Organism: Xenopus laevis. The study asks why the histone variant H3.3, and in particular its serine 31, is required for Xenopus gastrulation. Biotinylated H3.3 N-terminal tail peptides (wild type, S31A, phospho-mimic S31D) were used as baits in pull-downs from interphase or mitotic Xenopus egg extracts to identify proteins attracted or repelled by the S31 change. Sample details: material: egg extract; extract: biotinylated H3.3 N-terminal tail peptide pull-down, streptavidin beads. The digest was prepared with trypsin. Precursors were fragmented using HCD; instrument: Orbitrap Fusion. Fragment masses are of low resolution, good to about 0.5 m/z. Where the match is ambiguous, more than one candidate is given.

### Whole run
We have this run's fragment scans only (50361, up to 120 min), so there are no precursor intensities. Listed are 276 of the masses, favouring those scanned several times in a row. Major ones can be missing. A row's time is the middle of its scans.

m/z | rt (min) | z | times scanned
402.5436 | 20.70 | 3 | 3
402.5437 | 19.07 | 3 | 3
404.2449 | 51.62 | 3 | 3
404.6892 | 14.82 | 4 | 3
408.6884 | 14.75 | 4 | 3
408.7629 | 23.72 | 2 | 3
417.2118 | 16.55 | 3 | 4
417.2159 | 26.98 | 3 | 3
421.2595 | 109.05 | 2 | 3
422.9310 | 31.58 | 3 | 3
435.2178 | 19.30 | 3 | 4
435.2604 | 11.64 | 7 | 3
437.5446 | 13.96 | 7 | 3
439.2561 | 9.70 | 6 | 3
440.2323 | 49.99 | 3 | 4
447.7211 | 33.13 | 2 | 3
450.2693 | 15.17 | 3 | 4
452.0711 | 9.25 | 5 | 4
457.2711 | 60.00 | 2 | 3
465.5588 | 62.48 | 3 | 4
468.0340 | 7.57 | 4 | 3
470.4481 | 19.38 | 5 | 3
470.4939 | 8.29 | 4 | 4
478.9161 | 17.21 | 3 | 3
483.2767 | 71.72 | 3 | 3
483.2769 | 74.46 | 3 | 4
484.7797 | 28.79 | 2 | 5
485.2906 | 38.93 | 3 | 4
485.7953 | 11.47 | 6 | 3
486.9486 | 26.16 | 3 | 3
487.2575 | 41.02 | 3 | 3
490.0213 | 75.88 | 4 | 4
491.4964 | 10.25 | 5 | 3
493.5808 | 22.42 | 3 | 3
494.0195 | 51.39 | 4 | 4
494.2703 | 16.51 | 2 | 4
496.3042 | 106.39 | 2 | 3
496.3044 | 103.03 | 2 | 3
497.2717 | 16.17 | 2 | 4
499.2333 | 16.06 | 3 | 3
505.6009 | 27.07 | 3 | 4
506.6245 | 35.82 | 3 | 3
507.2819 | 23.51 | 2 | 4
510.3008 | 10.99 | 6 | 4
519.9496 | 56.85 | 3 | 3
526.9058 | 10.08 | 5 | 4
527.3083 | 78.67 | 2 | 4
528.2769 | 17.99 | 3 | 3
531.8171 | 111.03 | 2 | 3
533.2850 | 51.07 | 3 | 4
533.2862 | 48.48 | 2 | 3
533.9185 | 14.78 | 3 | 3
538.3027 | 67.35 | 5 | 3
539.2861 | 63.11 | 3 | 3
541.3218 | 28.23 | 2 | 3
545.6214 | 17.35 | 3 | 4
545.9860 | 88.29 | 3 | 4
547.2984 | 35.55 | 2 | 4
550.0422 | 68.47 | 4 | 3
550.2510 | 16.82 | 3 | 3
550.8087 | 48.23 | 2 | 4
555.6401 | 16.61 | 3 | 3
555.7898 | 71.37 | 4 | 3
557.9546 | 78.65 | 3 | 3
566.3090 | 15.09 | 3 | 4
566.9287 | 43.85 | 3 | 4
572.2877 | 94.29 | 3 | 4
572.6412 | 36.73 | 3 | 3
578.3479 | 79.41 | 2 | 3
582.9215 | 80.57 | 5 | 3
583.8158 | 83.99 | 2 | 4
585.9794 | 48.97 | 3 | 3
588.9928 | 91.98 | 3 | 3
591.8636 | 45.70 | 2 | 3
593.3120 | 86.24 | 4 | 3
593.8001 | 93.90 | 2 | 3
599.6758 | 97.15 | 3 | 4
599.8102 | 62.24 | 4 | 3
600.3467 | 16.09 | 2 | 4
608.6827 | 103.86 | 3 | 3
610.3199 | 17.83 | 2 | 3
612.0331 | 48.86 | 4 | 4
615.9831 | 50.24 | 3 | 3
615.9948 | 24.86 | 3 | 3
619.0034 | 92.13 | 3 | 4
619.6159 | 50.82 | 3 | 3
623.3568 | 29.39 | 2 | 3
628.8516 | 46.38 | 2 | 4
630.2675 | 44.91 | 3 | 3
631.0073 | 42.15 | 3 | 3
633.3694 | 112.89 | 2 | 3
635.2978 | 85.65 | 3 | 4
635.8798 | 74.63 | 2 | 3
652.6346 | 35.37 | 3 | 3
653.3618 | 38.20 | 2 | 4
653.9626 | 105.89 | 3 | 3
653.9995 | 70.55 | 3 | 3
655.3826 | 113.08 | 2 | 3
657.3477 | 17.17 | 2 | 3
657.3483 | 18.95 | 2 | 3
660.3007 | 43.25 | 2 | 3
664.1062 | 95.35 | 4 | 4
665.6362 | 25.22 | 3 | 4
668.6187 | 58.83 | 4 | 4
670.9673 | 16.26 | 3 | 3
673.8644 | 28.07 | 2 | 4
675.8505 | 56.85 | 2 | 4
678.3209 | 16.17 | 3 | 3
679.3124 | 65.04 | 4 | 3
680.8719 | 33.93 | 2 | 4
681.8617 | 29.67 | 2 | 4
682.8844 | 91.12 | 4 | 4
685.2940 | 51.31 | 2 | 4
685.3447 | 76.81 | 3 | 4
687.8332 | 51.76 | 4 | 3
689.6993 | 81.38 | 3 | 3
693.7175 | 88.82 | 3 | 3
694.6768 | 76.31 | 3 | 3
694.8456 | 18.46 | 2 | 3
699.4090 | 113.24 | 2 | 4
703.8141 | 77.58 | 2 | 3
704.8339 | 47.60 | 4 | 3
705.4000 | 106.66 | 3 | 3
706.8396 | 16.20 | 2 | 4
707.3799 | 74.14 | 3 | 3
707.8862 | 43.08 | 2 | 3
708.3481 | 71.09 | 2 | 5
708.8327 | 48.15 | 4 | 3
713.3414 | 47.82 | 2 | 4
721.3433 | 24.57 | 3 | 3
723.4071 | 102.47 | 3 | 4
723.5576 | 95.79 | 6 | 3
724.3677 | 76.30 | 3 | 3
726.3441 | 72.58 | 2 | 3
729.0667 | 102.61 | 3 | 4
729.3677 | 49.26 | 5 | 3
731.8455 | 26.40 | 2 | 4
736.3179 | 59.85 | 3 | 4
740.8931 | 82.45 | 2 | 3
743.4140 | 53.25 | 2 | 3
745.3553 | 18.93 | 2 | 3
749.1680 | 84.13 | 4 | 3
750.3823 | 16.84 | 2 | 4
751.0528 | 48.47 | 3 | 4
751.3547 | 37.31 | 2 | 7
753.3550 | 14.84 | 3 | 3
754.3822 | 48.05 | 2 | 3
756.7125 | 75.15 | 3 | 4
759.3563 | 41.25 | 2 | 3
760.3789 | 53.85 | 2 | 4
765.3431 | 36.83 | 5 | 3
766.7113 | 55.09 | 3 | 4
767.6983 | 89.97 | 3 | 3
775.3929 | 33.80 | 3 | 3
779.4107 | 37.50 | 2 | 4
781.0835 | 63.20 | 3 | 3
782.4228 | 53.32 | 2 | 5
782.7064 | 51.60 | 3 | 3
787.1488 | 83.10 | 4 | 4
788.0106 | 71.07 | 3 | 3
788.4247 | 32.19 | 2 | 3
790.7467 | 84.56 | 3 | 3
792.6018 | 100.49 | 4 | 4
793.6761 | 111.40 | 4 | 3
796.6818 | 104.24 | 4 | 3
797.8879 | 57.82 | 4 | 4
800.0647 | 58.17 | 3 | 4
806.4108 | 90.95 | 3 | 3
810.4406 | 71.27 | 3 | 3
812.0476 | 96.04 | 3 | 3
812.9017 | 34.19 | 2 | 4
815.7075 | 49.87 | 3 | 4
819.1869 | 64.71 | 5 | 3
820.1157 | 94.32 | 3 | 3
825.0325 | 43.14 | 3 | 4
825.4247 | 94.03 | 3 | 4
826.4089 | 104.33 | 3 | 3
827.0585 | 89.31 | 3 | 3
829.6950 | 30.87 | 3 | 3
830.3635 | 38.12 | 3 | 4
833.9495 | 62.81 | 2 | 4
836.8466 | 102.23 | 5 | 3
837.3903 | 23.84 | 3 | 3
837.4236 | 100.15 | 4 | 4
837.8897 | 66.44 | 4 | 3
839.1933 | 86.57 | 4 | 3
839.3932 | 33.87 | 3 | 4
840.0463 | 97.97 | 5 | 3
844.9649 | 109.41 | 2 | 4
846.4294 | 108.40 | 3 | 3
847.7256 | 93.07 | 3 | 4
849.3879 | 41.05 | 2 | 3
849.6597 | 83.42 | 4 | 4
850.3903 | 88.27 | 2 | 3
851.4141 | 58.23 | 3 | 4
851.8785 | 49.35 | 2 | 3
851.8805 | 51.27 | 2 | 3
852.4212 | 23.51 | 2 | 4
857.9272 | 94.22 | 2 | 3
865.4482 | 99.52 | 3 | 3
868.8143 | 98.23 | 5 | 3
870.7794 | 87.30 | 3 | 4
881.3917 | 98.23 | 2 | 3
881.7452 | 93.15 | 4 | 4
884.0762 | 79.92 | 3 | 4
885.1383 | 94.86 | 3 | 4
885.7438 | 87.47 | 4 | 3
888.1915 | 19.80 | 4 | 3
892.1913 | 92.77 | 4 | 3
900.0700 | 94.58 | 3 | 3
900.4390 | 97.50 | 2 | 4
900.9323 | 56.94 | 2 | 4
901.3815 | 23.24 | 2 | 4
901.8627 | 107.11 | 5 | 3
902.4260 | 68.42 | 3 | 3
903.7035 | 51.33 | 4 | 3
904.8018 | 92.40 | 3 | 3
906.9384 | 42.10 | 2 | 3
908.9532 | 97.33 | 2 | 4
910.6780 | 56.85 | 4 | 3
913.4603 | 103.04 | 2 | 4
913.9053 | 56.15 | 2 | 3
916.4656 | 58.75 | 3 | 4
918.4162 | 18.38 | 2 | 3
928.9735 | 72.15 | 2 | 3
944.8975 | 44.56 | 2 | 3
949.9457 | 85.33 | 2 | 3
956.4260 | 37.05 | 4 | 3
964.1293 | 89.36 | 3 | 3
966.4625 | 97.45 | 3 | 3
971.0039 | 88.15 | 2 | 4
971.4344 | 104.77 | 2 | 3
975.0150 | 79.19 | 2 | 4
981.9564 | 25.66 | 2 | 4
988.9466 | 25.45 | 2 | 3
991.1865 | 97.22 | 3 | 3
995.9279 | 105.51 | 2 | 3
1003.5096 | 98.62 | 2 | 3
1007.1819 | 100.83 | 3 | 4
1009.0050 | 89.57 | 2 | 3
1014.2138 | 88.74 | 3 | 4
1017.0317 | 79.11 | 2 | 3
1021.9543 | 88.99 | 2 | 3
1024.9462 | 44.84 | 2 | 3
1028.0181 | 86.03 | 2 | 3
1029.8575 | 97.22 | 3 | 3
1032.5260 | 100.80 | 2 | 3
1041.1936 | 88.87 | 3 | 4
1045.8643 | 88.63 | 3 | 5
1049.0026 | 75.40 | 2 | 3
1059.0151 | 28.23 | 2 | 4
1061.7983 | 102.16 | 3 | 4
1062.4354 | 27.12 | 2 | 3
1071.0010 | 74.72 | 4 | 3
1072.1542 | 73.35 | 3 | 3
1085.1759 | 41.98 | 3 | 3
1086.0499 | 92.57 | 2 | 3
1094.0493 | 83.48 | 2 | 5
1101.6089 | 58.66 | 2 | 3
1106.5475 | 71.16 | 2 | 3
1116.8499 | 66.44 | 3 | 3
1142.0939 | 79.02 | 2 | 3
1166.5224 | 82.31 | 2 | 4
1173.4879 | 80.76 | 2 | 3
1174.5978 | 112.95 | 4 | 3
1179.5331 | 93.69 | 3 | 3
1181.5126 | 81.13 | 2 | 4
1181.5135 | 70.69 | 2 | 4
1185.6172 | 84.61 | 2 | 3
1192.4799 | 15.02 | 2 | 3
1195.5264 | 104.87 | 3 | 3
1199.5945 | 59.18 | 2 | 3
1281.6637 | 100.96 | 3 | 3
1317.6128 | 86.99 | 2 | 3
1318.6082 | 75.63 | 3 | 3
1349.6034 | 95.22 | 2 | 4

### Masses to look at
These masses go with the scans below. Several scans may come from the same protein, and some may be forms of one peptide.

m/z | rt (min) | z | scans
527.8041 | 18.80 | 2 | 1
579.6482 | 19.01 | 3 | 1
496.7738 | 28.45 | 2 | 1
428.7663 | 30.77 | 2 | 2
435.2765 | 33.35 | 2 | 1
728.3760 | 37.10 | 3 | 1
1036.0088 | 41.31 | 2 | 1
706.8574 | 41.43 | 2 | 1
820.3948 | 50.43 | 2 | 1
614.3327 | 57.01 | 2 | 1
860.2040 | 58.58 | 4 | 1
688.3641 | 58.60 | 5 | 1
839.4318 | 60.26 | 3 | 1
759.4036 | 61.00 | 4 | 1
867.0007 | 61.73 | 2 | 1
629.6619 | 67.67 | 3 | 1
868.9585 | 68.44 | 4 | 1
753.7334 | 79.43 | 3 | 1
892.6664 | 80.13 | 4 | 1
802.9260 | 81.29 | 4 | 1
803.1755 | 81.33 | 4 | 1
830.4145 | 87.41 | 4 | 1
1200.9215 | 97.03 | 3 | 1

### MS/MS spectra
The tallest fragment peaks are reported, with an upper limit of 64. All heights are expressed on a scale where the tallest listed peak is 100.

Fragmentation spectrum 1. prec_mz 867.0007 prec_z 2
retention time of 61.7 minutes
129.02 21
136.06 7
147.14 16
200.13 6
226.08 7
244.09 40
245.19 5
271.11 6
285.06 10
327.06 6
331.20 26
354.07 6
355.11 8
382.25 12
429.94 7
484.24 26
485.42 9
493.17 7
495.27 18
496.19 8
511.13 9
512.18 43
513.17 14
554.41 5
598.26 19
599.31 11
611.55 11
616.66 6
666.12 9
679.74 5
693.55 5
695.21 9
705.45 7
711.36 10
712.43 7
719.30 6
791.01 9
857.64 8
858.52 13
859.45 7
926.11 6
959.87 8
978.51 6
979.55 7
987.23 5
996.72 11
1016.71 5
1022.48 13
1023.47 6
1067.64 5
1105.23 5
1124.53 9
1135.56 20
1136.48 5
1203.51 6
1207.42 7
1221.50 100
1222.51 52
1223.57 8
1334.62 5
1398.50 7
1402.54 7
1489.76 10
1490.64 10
Top candidate: KGVNLPGAAVDLPAVSPK
Probability: 0.99
Annotation:
m/z 147.14: y1 +K
m/z 244.09: y2 +P
m/z 331.20: y3 +S
m/z 598.26: y6 +PAV
m/z 711.36: y7 +L
m/z 1067.64: y11
m/z 1124.53: y12 +G
m/z 1221.50: y13 +P
m/z 611.55: y13++
m/z 1334.62: y14 +L
m/z 285.06: b3 +KGV
m/z 512.18: b5 +NL
m/z 666.12: b7 +PG
m/z 1022.48: b11
m/z 1135.56: b12 +L
m/z 1489.76: b16
m/z 129.02: y1-H2O
m/z 226.08: y2-H2O
m/z 978.51: y10-H2O
m/z 979.55: y10-NH3
m/z 1203.51: y13-H2O
m/z 382.25: b4-NH3
m/z 495.27: b5-NH3
m/z 719.30: b8-H2O
m/z 484.24: a5 or y5-NH3
m/z 496.19: b5-NH3 isotope
m/z 513.17: b5 isotope
m/z 1023.47: b11 isotope
m/z 1136.48: b12 isotope
m/z 1222.51: y13 isotope
m/z 1490.64: b16 isotope

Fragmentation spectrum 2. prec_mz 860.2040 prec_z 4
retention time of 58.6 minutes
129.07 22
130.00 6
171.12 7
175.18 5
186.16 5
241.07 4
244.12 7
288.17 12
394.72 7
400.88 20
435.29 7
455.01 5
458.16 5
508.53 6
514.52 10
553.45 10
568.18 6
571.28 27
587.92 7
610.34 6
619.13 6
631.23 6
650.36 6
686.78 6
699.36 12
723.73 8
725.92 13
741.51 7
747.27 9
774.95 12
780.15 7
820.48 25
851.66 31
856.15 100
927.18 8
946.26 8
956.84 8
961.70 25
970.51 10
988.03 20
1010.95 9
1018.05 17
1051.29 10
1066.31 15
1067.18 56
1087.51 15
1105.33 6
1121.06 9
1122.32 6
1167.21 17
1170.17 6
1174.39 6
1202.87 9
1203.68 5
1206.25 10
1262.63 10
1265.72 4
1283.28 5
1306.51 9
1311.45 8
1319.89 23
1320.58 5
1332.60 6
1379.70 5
Top candidate: NVREATESFASNPIHYRPVAVALDTKGPEIR
Probability: 0.99
Annotation:
m/z 175.18: y1 +R
m/z 288.17: y2 +I
m/z 571.28: y5 +GPE
m/z 699.36: y6 +K
m/z 458.16: y8++ +DT
m/z 961.70: y17++
m/z 1018.05: y18++ +I
m/z 1167.21: y21++ +SNP
m/z 1202.87: y22++ +A
m/z 1105.33: b10
m/z 553.45: b10++
m/z 1306.51: b12 +SN
m/z 723.73: b19+++
m/z 1121.06: b20++ +A
m/z 1170.17: b21++ +V
m/z 1262.63: b23++ +AL
m/z 1087.51: b10-H2O
m/z 1174.39: b11-H2O
m/z 400.88: b7++ or y7++
m/z 1319.89: y24++ or b24++

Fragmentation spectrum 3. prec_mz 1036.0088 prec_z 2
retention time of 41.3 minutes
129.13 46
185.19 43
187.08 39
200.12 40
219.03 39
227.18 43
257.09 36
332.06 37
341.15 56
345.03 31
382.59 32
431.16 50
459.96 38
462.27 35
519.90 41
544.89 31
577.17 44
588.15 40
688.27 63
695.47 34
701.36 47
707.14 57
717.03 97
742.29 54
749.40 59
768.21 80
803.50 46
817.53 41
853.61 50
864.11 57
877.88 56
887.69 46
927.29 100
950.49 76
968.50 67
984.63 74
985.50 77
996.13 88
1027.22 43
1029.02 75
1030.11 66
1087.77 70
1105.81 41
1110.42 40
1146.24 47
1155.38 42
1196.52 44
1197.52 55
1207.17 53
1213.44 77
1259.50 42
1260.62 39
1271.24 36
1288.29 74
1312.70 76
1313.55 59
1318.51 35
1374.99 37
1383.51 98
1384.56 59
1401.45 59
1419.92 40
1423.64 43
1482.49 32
Top candidate: SPM[+15.9949]VEQAVQTGPLENQAQK
Probability: 0.99
Annotation:
m/z 588.15: y5
m/z 717.03: y6 +E
m/z 927.29: y8 +PL
m/z 984.63: y9 +G
m/z 1213.44: y11 +QT
m/z 1312.70: y12 +V
m/z 1383.51: y13 +A
m/z 185.19: b2 +SP
m/z 332.06: b3 +M[+15.9949]
m/z 431.16: b4 +V
m/z 688.27: b6 +EQ
m/z 257.09: y2-H2O
m/z 1027.22: precursor-H2O++
m/z 1313.55: y12 isotope
m/z 1384.56: y13 isotope

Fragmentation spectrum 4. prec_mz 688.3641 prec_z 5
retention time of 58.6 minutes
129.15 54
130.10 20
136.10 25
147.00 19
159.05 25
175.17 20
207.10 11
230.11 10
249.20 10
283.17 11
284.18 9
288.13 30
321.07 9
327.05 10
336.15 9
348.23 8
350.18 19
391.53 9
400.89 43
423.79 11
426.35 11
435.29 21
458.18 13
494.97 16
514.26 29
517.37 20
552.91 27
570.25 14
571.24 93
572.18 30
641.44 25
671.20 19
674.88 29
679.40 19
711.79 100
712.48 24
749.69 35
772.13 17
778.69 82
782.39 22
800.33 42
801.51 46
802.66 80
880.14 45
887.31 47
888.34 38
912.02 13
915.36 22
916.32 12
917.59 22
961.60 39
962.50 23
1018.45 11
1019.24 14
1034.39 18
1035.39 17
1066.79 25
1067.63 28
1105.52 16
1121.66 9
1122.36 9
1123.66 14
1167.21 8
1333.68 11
Same neutral mass as scan 2, in a different charge state and at about the same time. Recurring here: that scan's b10, y1, y2, y5, y8++, y17++ and y21++.
Top candidate: NVREATESFASNPIHYRPVAVALDTKGPEIR
Probability: 0.99
Annotation:
m/z 175.17: y1 +R
m/z 288.13: y2 +I
m/z 514.26: y4 +PE
m/z 571.24: y5 +G
m/z 350.18: y6++ +K
m/z 915.36: y8 +DT
m/z 458.18: y8++
m/z 961.60: y17++
m/z 641.44: y17+++
m/z 1066.79: y19++ +PI
m/z 1123.66: y20++ +N
m/z 749.69: y20+++
m/z 1167.21: y21++ +S
m/z 778.69: y21+++
m/z 570.25: b5
m/z 671.20: b6 +T
m/z 336.15: b6++
m/z 887.31: b8 +ES
m/z 1034.39: b9 +F
m/z 1105.52: b10 +A
m/z 400.89: b7++ or y7++
m/z 782.39: y7-H2O or b7-H2O
m/z 800.33: b7 or y7
m/z 880.14: y24+++ or b24+++
m/z 136.10: imm(Y)
m/z 572.18: y5 isotope
m/z 916.32: y8 isotope

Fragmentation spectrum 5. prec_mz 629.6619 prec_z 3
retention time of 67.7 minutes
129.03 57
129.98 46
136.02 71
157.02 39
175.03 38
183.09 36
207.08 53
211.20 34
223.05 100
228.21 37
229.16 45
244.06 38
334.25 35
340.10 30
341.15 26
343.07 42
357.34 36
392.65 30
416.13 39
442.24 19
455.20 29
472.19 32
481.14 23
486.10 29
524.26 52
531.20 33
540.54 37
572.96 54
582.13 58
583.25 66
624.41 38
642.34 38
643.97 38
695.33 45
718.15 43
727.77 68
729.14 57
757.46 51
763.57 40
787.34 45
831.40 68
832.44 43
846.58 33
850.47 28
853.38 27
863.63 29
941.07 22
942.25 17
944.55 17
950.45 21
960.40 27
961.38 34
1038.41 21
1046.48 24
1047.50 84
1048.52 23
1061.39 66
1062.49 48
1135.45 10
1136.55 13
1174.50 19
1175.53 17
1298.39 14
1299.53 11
Top candidate: QEVQDILTELDEQKAK
Probability: 0.85
Other candidates: QVEQDILTELDEQKAK, 0.05
Two adjacent residues could be the other way round.
Annotation for the leading candidate:
m/z 718.15: y6
m/z 831.40: y7 +L
m/z 960.40: y8 +E
m/z 481.14: y8++
m/z 1061.39: y9 +T
m/z 531.20: y9++
m/z 1174.50: y10 +L
m/z 129.03: y1-H2O
m/z 340.10: b3-NH3
m/z 455.20: b8-H2O++
m/z 1038.41: b9-H2O
m/z 832.44: y7 isotope
m/z 1062.49: y9 isotope
m/z 1175.53: y10 isotope

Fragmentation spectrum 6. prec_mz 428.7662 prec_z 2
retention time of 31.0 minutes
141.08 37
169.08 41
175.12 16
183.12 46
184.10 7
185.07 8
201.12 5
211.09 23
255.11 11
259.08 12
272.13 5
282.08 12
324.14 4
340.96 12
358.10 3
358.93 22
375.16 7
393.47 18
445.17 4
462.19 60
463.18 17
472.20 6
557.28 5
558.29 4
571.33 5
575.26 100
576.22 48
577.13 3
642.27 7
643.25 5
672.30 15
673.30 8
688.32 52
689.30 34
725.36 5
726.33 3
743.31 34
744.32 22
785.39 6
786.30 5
Top candidate: APIISVTR
Probability: 0.99
Annotation:
m/z 175.12: y1 +R
m/z 375.16: y3 +VT
m/z 462.19: y4 +S
m/z 575.26: y5 +I
m/z 688.32: y6 +I
m/z 785.39: y7 +P
m/z 393.47: y7++
m/z 169.08: b2 +AP
m/z 282.08: b3 +I
m/z 259.08: y2-NH3
m/z 358.10: y3-NH3
m/z 445.17: y4-NH3
m/z 557.28: y5-H2O
m/z 141.08: a2
m/z 463.18: y4 isotope
m/z 576.22: y5 isotope

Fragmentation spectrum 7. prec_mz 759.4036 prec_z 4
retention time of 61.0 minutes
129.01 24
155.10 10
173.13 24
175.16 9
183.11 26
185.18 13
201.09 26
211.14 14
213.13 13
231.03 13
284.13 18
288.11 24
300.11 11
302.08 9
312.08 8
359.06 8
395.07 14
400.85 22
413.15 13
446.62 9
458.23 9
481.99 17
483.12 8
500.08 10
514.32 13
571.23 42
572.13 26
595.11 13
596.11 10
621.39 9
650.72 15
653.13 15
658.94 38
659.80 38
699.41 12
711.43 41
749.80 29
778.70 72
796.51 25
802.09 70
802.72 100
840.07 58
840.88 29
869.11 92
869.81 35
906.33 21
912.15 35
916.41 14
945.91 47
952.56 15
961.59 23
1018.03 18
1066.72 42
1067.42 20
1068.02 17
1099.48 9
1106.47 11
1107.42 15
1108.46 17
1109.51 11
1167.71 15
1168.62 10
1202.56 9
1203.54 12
Top candidate: EATESLASNPIHYRPVAVALDTKGPEIR
Probability: 0.99
Annotation:
m/z 175.16: y1 +R
m/z 288.11: y2 +I
m/z 514.32: y4 +PE
m/z 571.23: y5 +G
m/z 699.41: y6 +K
m/z 400.85: y7++ +T
m/z 458.23: y8++ +D
m/z 1099.48: y10 +AL
m/z 961.59: y17++
m/z 1018.03: y18++ +I
m/z 1066.72: y19++ +P
m/z 711.43: y19+++
m/z 778.70: y21+++ +SN
m/z 1202.56: y22++ +A
m/z 802.09: y22+++
m/z 840.07: y23+++ +L
m/z 869.11: y24+++ +S
m/z 912.15: y25+++ +E
m/z 945.91: y26+++ +T
m/z 201.09: b2 +EA
m/z 302.08: b3 +T
m/z 284.13: b3-H2O
m/z 413.15: b4-H2O
m/z 500.08: b5-H2O
m/z 173.13: a2

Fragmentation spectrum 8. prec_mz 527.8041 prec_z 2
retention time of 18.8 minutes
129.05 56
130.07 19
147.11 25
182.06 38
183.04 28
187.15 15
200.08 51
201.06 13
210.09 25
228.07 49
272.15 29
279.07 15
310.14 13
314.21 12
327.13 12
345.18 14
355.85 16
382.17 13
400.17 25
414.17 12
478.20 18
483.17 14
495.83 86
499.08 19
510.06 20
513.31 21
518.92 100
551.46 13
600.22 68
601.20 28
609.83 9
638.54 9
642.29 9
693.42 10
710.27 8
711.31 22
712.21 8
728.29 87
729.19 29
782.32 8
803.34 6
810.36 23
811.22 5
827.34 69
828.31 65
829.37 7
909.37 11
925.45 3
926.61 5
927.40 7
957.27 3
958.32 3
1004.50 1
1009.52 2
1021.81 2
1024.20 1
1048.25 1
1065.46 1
Top candidate: QVVQSIQPR
Probability: 0.99
Annotation:
m/z 272.15: y2 +PR
m/z 400.17: y3 +Q
m/z 513.31: y4 +I
m/z 600.22: y5 +S
m/z 728.29: y6 +Q
m/z 827.34: y7 +V
m/z 414.17: y7++
m/z 926.61: y8 +V
m/z 228.07: b2 +QV
m/z 327.13: b3 +V
m/z 382.17: y3-H2O
m/z 710.27: y6-H2O
m/z 711.31: y6-NH3
m/z 810.36: y7-NH3
m/z 909.37: y8-NH3
m/z 210.09: b2-H2O
m/z 310.14: b3-NH3
m/z 200.08: a2
m/z 518.92: precursor-H2O++
m/z 601.20: y5 isotope
m/z 712.21: y6-NH3 isotope
m/z 729.19: y6 isotope
m/z 811.22: y7-NH3 isotope

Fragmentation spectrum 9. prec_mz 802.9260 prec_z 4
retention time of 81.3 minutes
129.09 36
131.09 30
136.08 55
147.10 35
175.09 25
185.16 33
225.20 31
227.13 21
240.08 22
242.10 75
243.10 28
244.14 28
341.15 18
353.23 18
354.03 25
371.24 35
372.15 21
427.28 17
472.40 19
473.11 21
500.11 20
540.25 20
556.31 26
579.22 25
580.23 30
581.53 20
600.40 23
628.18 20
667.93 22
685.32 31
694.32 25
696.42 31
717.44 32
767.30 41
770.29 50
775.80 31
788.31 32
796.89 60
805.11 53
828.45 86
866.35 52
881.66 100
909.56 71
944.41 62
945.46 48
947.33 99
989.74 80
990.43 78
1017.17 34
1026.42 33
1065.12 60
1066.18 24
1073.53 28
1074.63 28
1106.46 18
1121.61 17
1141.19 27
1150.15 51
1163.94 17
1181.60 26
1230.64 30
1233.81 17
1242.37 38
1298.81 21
Top candidate: IQELEIALGLRNPSGEEEASQGAVEALTKR
Probability: 0.99
Annotation:
m/z 175.09: y1 +R
m/z 717.44: y6
m/z 944.41: y9 +GAV
m/z 473.11: y9++
m/z 580.23: y11++ +SQ
m/z 1230.64: y12 +A
m/z 540.25: y15+++ +EEE
m/z 881.66: y17++ +SG
m/z 1065.12: y20++ +RNP
m/z 1121.61: y21++ +L
m/z 1150.15: y22++ +G
m/z 767.30: y22+++
m/z 805.11: y23+++ +L
m/z 1242.37: y24++ +A
m/z 828.45: y24+++
m/z 1298.81: y25++ +I
m/z 866.35: y25+++
m/z 909.56: y26+++ +E
m/z 242.10: b2 +IQ
m/z 371.24: b3 +E
m/z 796.89: b15++
m/z 990.43: b18++ +EEE
m/z 1141.19: y22-H2O++
m/z 353.23: b3-H2O
m/z 354.03: b3-NH3
m/z 945.46: y9 isotope

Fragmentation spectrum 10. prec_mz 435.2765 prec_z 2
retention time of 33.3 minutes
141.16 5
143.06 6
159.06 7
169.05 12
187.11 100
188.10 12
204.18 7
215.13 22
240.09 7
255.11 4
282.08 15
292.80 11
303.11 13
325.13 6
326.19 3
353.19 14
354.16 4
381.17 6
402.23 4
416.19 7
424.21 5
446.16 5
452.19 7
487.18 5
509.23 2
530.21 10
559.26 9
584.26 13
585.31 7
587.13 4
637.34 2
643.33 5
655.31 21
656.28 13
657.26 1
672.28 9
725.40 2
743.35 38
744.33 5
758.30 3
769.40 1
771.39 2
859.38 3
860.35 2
Top candidate: TIAPALVGK
Probability: 0.99
Annotation:
m/z 204.18: y2 +GK
m/z 303.11: y3 +V
m/z 416.19: y4 +L
m/z 487.18: y5 +A
m/z 584.26: y6 +P
m/z 292.80: y6++
m/z 655.31: y7 +A
m/z 215.13: b2 +TI
m/z 637.34: y7-H2O
m/z 187.11: a2

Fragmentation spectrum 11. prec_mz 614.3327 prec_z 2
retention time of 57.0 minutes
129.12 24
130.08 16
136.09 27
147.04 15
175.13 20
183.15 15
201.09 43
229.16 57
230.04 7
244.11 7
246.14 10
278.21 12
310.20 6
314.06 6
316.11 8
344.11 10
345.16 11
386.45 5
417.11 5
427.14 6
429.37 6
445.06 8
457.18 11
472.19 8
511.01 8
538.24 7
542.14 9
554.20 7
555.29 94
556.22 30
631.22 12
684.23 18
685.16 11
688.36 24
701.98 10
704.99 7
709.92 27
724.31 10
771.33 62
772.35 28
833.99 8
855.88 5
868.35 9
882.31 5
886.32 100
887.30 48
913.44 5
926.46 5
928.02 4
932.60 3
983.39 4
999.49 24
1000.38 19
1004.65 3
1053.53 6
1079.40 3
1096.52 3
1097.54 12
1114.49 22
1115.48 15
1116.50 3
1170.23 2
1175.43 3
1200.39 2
Top candidate: LDIDSEPIVAR
Probability: 0.99
Annotation:
m/z 175.13: y1 +R
m/z 246.14: y2 +A
m/z 345.16: y3 +V
m/z 555.29: y5 +PI
m/z 278.21: y5++
m/z 684.23: y6 +E
m/z 771.33: y7 +S
m/z 886.32: y8 +D
m/z 999.49: y9 +I
m/z 1114.49: y10 +D
m/z 229.16: b2 +LD
m/z 457.18: b4 +ID
m/z 1053.53: b10
m/z 538.24: y5-NH3
m/z 868.35: y8-H2O
m/z 1096.52: y10-H2O
m/z 1097.54: y10-NH3
m/z 201.09: a2
m/z 314.06: a3
m/z 556.22: y5 isotope
m/z 772.35: y7 isotope
m/z 887.30: y8 isotope
m/z 1000.38: y9 isotope
m/z 1115.48: y10 isotope

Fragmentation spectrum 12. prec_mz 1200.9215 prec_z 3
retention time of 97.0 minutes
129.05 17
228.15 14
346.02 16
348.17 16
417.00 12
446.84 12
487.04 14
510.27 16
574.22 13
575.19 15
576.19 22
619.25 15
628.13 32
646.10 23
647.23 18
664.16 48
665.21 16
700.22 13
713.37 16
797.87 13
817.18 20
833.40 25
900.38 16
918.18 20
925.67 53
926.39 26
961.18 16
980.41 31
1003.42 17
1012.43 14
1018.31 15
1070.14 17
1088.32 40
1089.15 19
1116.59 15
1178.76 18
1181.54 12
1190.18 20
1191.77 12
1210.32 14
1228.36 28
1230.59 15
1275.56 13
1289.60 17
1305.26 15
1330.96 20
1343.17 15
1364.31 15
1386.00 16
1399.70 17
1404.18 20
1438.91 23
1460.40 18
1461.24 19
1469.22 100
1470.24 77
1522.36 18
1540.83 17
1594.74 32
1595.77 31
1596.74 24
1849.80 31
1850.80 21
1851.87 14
Top candidate: GTSFEAAPASGGSASSDTVAPSAPVGLSEWLHQSLTK
Probability: 0.90
Annotation:
m/z 576.19: y5
m/z 713.37: y6 +H
m/z 1012.43: y8 +WL
m/z 1228.36: y10 +SE
m/z 1594.74: y14
m/z 797.87: y14++
m/z 833.40: y15++ +A
m/z 1849.80: y17 +PS
m/z 925.67: y17++
m/z 961.18: y18++ +A
m/z 1469.22: y30++
m/z 1070.14: y33+++ +EAA
m/z 664.16: b7
m/z 1230.59: b28++
m/z 129.05: y1-H2O
m/z 1275.56: y25-H2O++
m/z 575.19: b6-H2O
m/z 646.10: b7-H2O
m/z 665.21: b7 isotope
m/z 1595.77: y14 isotope
m/z 1850.80: y17 isotope

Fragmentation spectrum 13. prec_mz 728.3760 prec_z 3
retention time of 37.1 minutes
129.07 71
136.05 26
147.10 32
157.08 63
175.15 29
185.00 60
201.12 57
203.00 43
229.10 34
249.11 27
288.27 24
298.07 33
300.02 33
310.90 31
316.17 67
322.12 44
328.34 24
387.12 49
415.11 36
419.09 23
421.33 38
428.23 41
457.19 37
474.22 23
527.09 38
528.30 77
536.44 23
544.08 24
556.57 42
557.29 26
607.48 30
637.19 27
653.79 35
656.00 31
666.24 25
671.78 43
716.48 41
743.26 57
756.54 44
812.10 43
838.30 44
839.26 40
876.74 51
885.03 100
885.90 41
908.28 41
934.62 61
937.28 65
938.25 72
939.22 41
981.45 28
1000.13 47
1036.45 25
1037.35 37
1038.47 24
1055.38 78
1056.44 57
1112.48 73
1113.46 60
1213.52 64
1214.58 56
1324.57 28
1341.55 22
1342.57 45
Top candidate: SPMVEQAVQTGPLENQAQKK
Probability: 0.99
Annotation:
m/z 147.10: y1 +K
m/z 474.22: y4 +AQK
m/z 1055.38: y9
m/z 1112.48: y10 +G
m/z 556.57: y10++
m/z 1213.52: y11 +T
m/z 607.48: y11++
m/z 1341.55: y12 +Q
m/z 671.78: y12++
m/z 756.54: y14++ +AV
m/z 885.03: y16++ +EQ
m/z 934.62: y17++ +V
m/z 1000.13: y18++ +M
m/z 185.00: b2 +SP
m/z 316.17: b3 +M
m/z 415.11: b4 +V
m/z 544.08: b5 +E
m/z 743.26: b7 +QA
m/z 536.44: b10++ +VQT
m/z 1324.57: y12-NH3
m/z 298.07: b3-H2O
m/z 157.08: a2
m/z 1056.44: y9 isotope
m/z 1113.46: y10 isotope
m/z 1214.58: y11 isotope

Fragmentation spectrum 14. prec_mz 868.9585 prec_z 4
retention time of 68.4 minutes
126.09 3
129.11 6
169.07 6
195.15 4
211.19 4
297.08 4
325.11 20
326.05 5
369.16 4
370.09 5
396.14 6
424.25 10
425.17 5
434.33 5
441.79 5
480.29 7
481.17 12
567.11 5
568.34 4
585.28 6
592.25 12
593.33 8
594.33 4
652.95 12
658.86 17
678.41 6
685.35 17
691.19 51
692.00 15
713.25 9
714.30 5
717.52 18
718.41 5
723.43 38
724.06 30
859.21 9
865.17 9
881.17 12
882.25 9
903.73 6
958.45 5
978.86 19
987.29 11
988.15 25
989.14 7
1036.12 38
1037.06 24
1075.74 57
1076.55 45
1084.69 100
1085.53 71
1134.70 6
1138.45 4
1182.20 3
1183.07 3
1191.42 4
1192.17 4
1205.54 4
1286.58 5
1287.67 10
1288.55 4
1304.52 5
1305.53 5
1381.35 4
Top candidate: QSGPQSQPAPLNVPPPAAPVLGTVNDENRRP[+15.9949]PR
Probability: 0.15
Other candidates: QSGPQSQPAPLNVPPPAAPVLGTVNDENRRPP[+15.9949]R, 0.15
The site of the modification is ambiguous.
Annotation for the leading candidate:
m/z 988.15: y18++
m/z 1036.12: y19++ +P
m/z 1084.69: y20++ +P
m/z 724.06: y20+++
m/z 1134.70: y21++ +V
m/z 370.09: b4
m/z 713.25: b7 +QSQ
m/z 881.17: b9 +PA
m/z 1205.54: b12 +PLN
m/z 1304.52: b13 +V
m/z 480.29: b5-H2O
m/z 481.17: b5-NH3
m/z 567.11: b6-H2O
m/z 1286.58: b13-H2O
m/z 958.45: b20-H2O++
m/z 652.95: b13++ or y18-H2O+++
m/z 685.35: y11++ or a7
m/z 1287.67: b13-NH3 or y24-H2O++
m/z 714.30: b7 isotope
m/z 1305.53: b13 isotope

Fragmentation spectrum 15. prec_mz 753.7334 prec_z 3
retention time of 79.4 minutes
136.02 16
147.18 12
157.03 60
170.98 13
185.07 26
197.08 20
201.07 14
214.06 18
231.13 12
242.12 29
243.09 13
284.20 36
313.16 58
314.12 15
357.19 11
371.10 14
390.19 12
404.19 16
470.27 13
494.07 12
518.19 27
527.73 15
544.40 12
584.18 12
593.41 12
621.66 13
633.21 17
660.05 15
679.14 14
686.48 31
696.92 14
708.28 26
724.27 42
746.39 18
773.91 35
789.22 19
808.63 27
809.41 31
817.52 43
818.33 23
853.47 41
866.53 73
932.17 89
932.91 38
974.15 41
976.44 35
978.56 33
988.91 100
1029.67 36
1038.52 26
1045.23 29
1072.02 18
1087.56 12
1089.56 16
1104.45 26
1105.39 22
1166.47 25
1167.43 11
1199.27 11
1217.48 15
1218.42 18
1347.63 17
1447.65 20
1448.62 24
Top candidate: AIQLEASVTELQTELDQSRK
Probability: 0.99
Annotation:
m/z 147.18: y1 +K
m/z 390.19: y3 +SR
m/z 518.19: y4 +Q
m/z 633.21: y5 +D
m/z 746.39: y6 +L
m/z 976.44: y8 +TE
m/z 1104.45: y9 +Q
m/z 1217.48: y10 +L
m/z 1447.65: y12 +TE
m/z 724.27: y12++
m/z 773.91: y13++ +V
m/z 817.52: y14++ +S
m/z 974.15: y17++ +LEA
m/z 1038.52: y18++ +Q
m/z 185.07: b2 +AI
m/z 313.16: b3 +Q
m/z 357.19: b7++
m/z 1087.56: y9-NH3
m/z 157.03: a2
m/z 1105.39: y9 isotope

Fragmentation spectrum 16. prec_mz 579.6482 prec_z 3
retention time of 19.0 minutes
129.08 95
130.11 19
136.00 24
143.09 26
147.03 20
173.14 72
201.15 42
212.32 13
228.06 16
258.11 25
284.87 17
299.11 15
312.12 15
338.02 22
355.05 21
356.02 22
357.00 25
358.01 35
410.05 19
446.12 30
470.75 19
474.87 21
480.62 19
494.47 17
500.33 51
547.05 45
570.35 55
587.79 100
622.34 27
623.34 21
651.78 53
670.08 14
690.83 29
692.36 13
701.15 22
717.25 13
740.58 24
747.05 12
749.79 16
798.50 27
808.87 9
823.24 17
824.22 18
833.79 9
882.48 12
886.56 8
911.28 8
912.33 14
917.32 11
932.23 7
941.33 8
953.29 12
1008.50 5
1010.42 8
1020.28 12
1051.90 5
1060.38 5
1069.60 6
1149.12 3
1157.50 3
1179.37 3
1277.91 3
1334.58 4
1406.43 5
Top candidate: AADVHEVREVLGEKGK
Probability: 0.90
Annotation:
m/z 147.03: y1 +K
m/z 622.34: y11++
m/z 690.83: y12++ +H
m/z 740.58: y13++ +V
m/z 833.79: y15++ +AD
m/z 143.09: b2 +AA
m/z 258.11: b3 +D
m/z 357.00: b4 +V
m/z 312.12: b6++ +HE
m/z 129.08: y1-H2O

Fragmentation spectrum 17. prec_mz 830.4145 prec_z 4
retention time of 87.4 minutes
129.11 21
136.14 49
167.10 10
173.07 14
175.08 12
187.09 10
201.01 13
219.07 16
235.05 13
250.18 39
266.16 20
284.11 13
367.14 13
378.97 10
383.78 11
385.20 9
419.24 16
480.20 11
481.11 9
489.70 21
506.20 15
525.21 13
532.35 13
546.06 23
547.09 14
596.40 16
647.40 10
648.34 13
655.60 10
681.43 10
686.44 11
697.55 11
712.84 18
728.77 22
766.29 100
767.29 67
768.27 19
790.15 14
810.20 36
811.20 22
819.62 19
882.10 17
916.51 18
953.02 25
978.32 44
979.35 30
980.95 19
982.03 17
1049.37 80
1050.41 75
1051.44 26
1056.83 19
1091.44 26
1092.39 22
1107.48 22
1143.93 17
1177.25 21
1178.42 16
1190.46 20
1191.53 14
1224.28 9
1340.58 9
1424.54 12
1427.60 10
Top candidate: ASHALSQDPAIVQSSLGSAASYQPSVPYSPFR
Probability: 0.90
Annotation:
m/z 175.08: y1 +R
m/z 419.24: y3 +PF
m/z 506.20: y4 +S
m/z 766.29: y6 +PY
m/z 383.78: y6++
m/z 1049.37: y9 +PSV
m/z 525.21: y9++
m/z 1340.58: y11 +YQ
m/z 1427.60: y12 +S
m/z 367.14: b4
m/z 480.20: b5 +L
m/z 284.11: b6++ +S
m/z 810.20: b8 +QD
m/z 978.32: b10 +PA
m/z 489.70: b10++
m/z 1091.44: b11 +I
m/z 546.06: b11++
m/z 1190.46: b12 +V
m/z 980.95: b21-H2O++
m/z 136.14: imm(Y)
m/z 811.20: b8 isotope
m/z 979.35: b10 isotope
m/z 1092.39: b11 isotope
m/z 1191.53: b12 isotope

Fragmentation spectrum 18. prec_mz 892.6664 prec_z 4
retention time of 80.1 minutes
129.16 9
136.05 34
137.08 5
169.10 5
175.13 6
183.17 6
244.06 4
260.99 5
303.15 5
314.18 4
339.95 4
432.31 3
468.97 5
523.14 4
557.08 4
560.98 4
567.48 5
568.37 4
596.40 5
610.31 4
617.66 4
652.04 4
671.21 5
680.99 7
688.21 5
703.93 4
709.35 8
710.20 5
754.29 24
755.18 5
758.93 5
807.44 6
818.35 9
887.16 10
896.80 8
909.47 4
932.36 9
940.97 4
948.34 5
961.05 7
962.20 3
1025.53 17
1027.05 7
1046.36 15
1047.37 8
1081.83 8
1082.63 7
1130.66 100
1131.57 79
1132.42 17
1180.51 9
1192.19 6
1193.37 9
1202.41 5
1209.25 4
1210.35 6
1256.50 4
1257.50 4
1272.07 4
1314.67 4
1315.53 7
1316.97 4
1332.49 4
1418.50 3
Top candidate: QAMEDLEDNYVPLEEFQVEQDKVEEKEQR
Probability: 0.99
Annotation:
m/z 175.13: y1 +R
m/z 432.31: y3 +EQ
m/z 818.35: y6 +EEK
m/z 709.35: y11++
m/z 758.93: y12++ +V
m/z 896.80: y14++ +FQ
m/z 1025.53: y16++ +EE
m/z 1130.66: y18++ +PL
m/z 754.29: y18+++
m/z 1180.51: y19++ +V
m/z 688.21: b6
m/z 932.36: b8 +ED
m/z 1046.36: b9 +N
m/z 1209.25: b10 +Y
m/z 314.18: b3-NH3
m/z 557.08: b5-H2O
m/z 136.05: imm(Y)
m/z 1047.37: b9 isotope

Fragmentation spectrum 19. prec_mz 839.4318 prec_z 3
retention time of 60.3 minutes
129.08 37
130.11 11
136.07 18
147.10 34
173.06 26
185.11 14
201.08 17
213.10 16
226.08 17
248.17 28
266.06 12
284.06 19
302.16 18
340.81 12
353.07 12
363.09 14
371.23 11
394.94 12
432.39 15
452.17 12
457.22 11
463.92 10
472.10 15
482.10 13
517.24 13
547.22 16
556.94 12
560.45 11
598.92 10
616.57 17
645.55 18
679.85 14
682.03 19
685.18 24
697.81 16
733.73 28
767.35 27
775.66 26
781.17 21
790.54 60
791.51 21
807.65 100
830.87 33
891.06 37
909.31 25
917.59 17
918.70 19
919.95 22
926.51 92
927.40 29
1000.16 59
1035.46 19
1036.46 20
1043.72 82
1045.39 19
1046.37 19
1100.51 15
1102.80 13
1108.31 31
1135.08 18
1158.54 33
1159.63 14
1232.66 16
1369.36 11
Top candidate: EATESFASNPIHYRPVAVALDTK
Probability: 0.99
Annotation:
m/z 147.10: y1 +K
m/z 248.17: y2 +T
m/z 363.09: y3 +D
m/z 547.22: y5 +AL
m/z 1232.66: y11
m/z 790.54: y14++ +PIH
m/z 891.06: y16++ +SN
m/z 926.51: y17++ +A
m/z 1000.16: y18++ +F
m/z 1043.72: y19++ +S
m/z 1108.31: y20++ +E
m/z 1158.54: y21++ +T
m/z 201.08: b2 +EA
m/z 302.16: b3 +T
m/z 1135.08: b21++
m/z 129.08: y1-H2O
m/z 284.06: b3-H2O
m/z 173.06: a2
m/z 457.22: y9++ or y12+++
m/z 136.07: imm(Y)

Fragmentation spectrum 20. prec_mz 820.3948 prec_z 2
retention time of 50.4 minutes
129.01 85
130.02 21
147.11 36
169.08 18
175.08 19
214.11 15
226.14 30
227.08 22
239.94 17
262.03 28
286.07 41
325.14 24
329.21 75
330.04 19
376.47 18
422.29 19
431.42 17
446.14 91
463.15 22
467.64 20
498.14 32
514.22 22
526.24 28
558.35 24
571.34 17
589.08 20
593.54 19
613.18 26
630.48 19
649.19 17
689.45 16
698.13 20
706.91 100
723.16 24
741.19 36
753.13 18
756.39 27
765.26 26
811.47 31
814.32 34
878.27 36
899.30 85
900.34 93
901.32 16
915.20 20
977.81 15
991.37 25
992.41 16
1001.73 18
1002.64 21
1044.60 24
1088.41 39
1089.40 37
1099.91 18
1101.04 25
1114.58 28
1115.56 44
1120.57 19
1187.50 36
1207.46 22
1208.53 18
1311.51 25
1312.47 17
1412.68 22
Top candidate: [+42.0106]-SDSGHSQPNVFIPGR
Probability: 0.95
Annotation:
m/z 175.08: y1 +R
m/z 329.21: y3 +PG
m/z 589.08: y5 +FI
m/z 899.30: y8 +PNV
m/z 514.22: y9++ +Q
m/z 1114.58: y10 +S
m/z 526.24: b5
m/z 613.18: b6 +S
m/z 741.19: b7 +Q
m/z 1311.51: b12
m/z 214.11: y2-H2O
m/z 571.34: y5-H2O
m/z 723.16: b7-H2O
m/z 498.14: a5
m/z 811.47: precursor-H2O++
m/z 1312.47: b12 isotope

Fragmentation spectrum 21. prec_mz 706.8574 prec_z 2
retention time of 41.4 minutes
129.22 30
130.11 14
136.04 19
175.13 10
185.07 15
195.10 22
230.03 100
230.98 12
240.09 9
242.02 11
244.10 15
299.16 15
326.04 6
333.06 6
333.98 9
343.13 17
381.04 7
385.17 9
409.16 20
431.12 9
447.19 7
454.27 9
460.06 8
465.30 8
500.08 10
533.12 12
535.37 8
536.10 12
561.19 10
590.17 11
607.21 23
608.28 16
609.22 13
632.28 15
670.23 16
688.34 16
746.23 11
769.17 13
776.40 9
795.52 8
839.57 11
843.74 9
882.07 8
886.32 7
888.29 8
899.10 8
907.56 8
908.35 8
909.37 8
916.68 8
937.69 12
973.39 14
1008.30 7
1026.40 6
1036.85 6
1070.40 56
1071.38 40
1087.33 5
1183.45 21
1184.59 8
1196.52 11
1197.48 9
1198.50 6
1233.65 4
Top candidate: TQLPSNYAVYEK
Probability: 0.90
Annotation:
m/z 609.22: y5
m/z 886.32: y7 +NY
m/z 973.39: y8 +S
m/z 1070.40: y9 +P
m/z 1183.45: y10 +L
m/z 230.03: b2 +TQ
m/z 343.13: b3 +L
m/z 326.04: b3-NH3
m/z 136.04: imm(Y)
m/z 1071.38: y9 isotope
m/z 1184.59: y10 isotope

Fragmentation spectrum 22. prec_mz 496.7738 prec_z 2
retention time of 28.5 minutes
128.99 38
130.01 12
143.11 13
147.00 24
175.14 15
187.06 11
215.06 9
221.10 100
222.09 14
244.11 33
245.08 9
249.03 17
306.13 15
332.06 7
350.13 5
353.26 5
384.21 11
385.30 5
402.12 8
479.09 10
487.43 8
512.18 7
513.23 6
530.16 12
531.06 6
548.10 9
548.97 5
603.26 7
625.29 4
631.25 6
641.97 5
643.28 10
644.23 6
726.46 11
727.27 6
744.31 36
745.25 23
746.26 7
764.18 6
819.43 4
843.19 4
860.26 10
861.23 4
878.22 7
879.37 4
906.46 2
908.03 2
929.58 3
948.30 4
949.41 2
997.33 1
Top candidate: TFTIQGTPK
Probability: 0.99
Annotation:
m/z 147.00: y1 +K
m/z 244.11: y2 +P
m/z 402.12: y4 +GT
m/z 530.16: y5 +Q
m/z 643.28: y6 +I
m/z 744.31: y7 +T
m/z 249.03: b2 +TF
m/z 350.13: b3 +T
m/z 128.99: y1-H2O
m/z 384.21: y4-H2O
m/z 512.18: y5-H2O
m/z 625.29: y6-H2O
m/z 332.06: b3-H2O
m/z 631.25: b6-NH3
m/z 221.10: a2
m/z 487.43: precursor-H2O++

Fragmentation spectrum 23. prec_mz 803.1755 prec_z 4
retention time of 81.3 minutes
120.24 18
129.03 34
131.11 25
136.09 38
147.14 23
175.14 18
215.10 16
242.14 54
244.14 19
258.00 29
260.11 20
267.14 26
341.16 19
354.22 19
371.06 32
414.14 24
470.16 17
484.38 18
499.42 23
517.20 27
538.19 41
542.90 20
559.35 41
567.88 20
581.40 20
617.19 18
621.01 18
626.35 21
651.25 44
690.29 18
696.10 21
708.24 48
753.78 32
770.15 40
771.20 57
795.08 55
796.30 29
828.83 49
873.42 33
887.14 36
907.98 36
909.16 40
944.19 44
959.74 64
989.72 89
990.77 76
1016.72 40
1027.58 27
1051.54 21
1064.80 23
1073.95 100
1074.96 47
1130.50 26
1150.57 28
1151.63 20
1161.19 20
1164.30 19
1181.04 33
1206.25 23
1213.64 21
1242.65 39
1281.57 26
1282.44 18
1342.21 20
Top candidate: IQELEIALGLRNPSGEEEASQGAVEALTKR at M+1
Probability: 0.80
Other candidates: IQELEIALGLRN[+0.9840]PSGEEEASQGAVEALTKR, 0.05
Deamidation and a 13C precursor both add about 1 Da.
Annotation for the leading candidate:
m/z 517.20: y4
m/z 887.14: y8
m/z 944.19: y9 +G
m/z 1064.80: y20++
m/z 1206.25: y23++ +LGL
m/z 909.16: y26+++ +EIA
m/z 371.06: b3 +IQE
m/z 1161.19: b22++
m/z 989.72: b18++ or y28+++

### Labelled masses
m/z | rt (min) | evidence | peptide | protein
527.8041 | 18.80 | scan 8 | QVVQSIQPR | Kinesin-like protein (A0A8J0VK45)
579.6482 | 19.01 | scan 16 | AADVHEVREVLGEKGK | pkm
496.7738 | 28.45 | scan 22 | TFTIQGTPK | Kinesin-like protein (A0A8J0VK45)
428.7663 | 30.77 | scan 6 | APIISVTR | pkm
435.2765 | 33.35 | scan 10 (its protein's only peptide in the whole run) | TIAPALVGK | phosphopyruvate hydratase (A0A974CCP2) (rests on one peptide)
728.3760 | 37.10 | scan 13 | SPMVEQAVQTGPLENQAQKK | lsm14b-b (or a close relative)
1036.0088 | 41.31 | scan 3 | SPM[+15.9949]VEQAVQTGPLENQAQK | lsm14b-b (or a close relative)
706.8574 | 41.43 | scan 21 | TQLPSNYAVYEK | Epidermal growth factor receptor substrate 15 (A0A974HPG0)
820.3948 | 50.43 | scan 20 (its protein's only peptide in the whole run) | [+42.0106]-SDSGHSQPNVFIPGR | smg9 (rests on one peptide)
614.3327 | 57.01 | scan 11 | LDIDSEPIVAR | pkm
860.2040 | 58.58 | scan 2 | NVREATESFASNPIHYRPVAVALDTKGPEIR | a variant or close relative of pkm
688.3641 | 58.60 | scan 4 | NVREATESFASNPIHYRPVAVALDTKGPEIR | a variant or close relative of pkm
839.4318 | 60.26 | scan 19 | EATESFASNPIHYRPVAVALDTK | a variant or close relative of pkm
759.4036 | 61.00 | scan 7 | EATESLASNPIHYRPVAVALDTKGPEIR | pkm
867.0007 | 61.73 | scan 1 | KGVNLPGAAVDLPAVSPK | a variant or close relative of pkm
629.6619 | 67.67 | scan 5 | QEVQDILTELDEQKAK | Epidermal growth factor receptor substrate 15 (A0A974HPG0)
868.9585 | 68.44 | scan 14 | QSGPQSQPAPLNVPPPAAPVLGTVNDENRRP[+15.9949]PR (only a guess) | lsm14b-b, if the peptide is right
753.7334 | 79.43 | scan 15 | AIQLEASVTELQTELDQSRK | Kinesin-like protein (A0A8J0VK45)
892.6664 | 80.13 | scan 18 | QAMEDLEDNYVPLEEFQVEQDKVEEKEQR | Kinesin-like protein (A0A8J0VK45)
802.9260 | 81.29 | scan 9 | IQELEIALGLRNPSGEEEASQGAVEALTKR | Kinesin-like protein (A0A8J0VK45)
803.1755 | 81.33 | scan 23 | IQELEIALGLRNPSGEEEASQGAVEALTKR at M+1 (uncertain) | Kinesin-like protein (A0A8J0VK45)
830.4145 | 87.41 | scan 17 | ASHALSQDPAIVQSSLGSAASYQPSVPYSPFR | lsm14b-b
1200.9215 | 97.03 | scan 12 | GTSFEAAPASGGSASSDTVAPSAPVGLSEWLHQSLTK | etfa.L

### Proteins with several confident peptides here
- Scans 1, 2, 4, 6, 7, 11, 16 and 19: 7 peptides of Pyruvate kinase PKM (pkm, Q92122) or of its close relatives.
- Scans 3, 13 and 17: 3 peptides of Protein LSM14 homolog B-B (lsm14b-b, Q498K9). These scans cover residues 83-114 and 149-168 of its 380 residues. 2 of the peptides could also come from a close relative. Scan 14 may belong here too.
- Scans 5 and 21: 2 peptides of Epidermal growth factor receptor substrate 15 (XELAEV_18023167mg, A0A974HPG0). These scans cover residues 8-19 and 429-444 of its 980 residues.
- Scans 8, 9, 15, 18, 22 and 23: 5 peptides of Kinesin-like protein (XB5953084.L, A0A8J0VK45). These scans cover residues 174-182, 493-501, 625-683 and 740-759 of its 814 residues.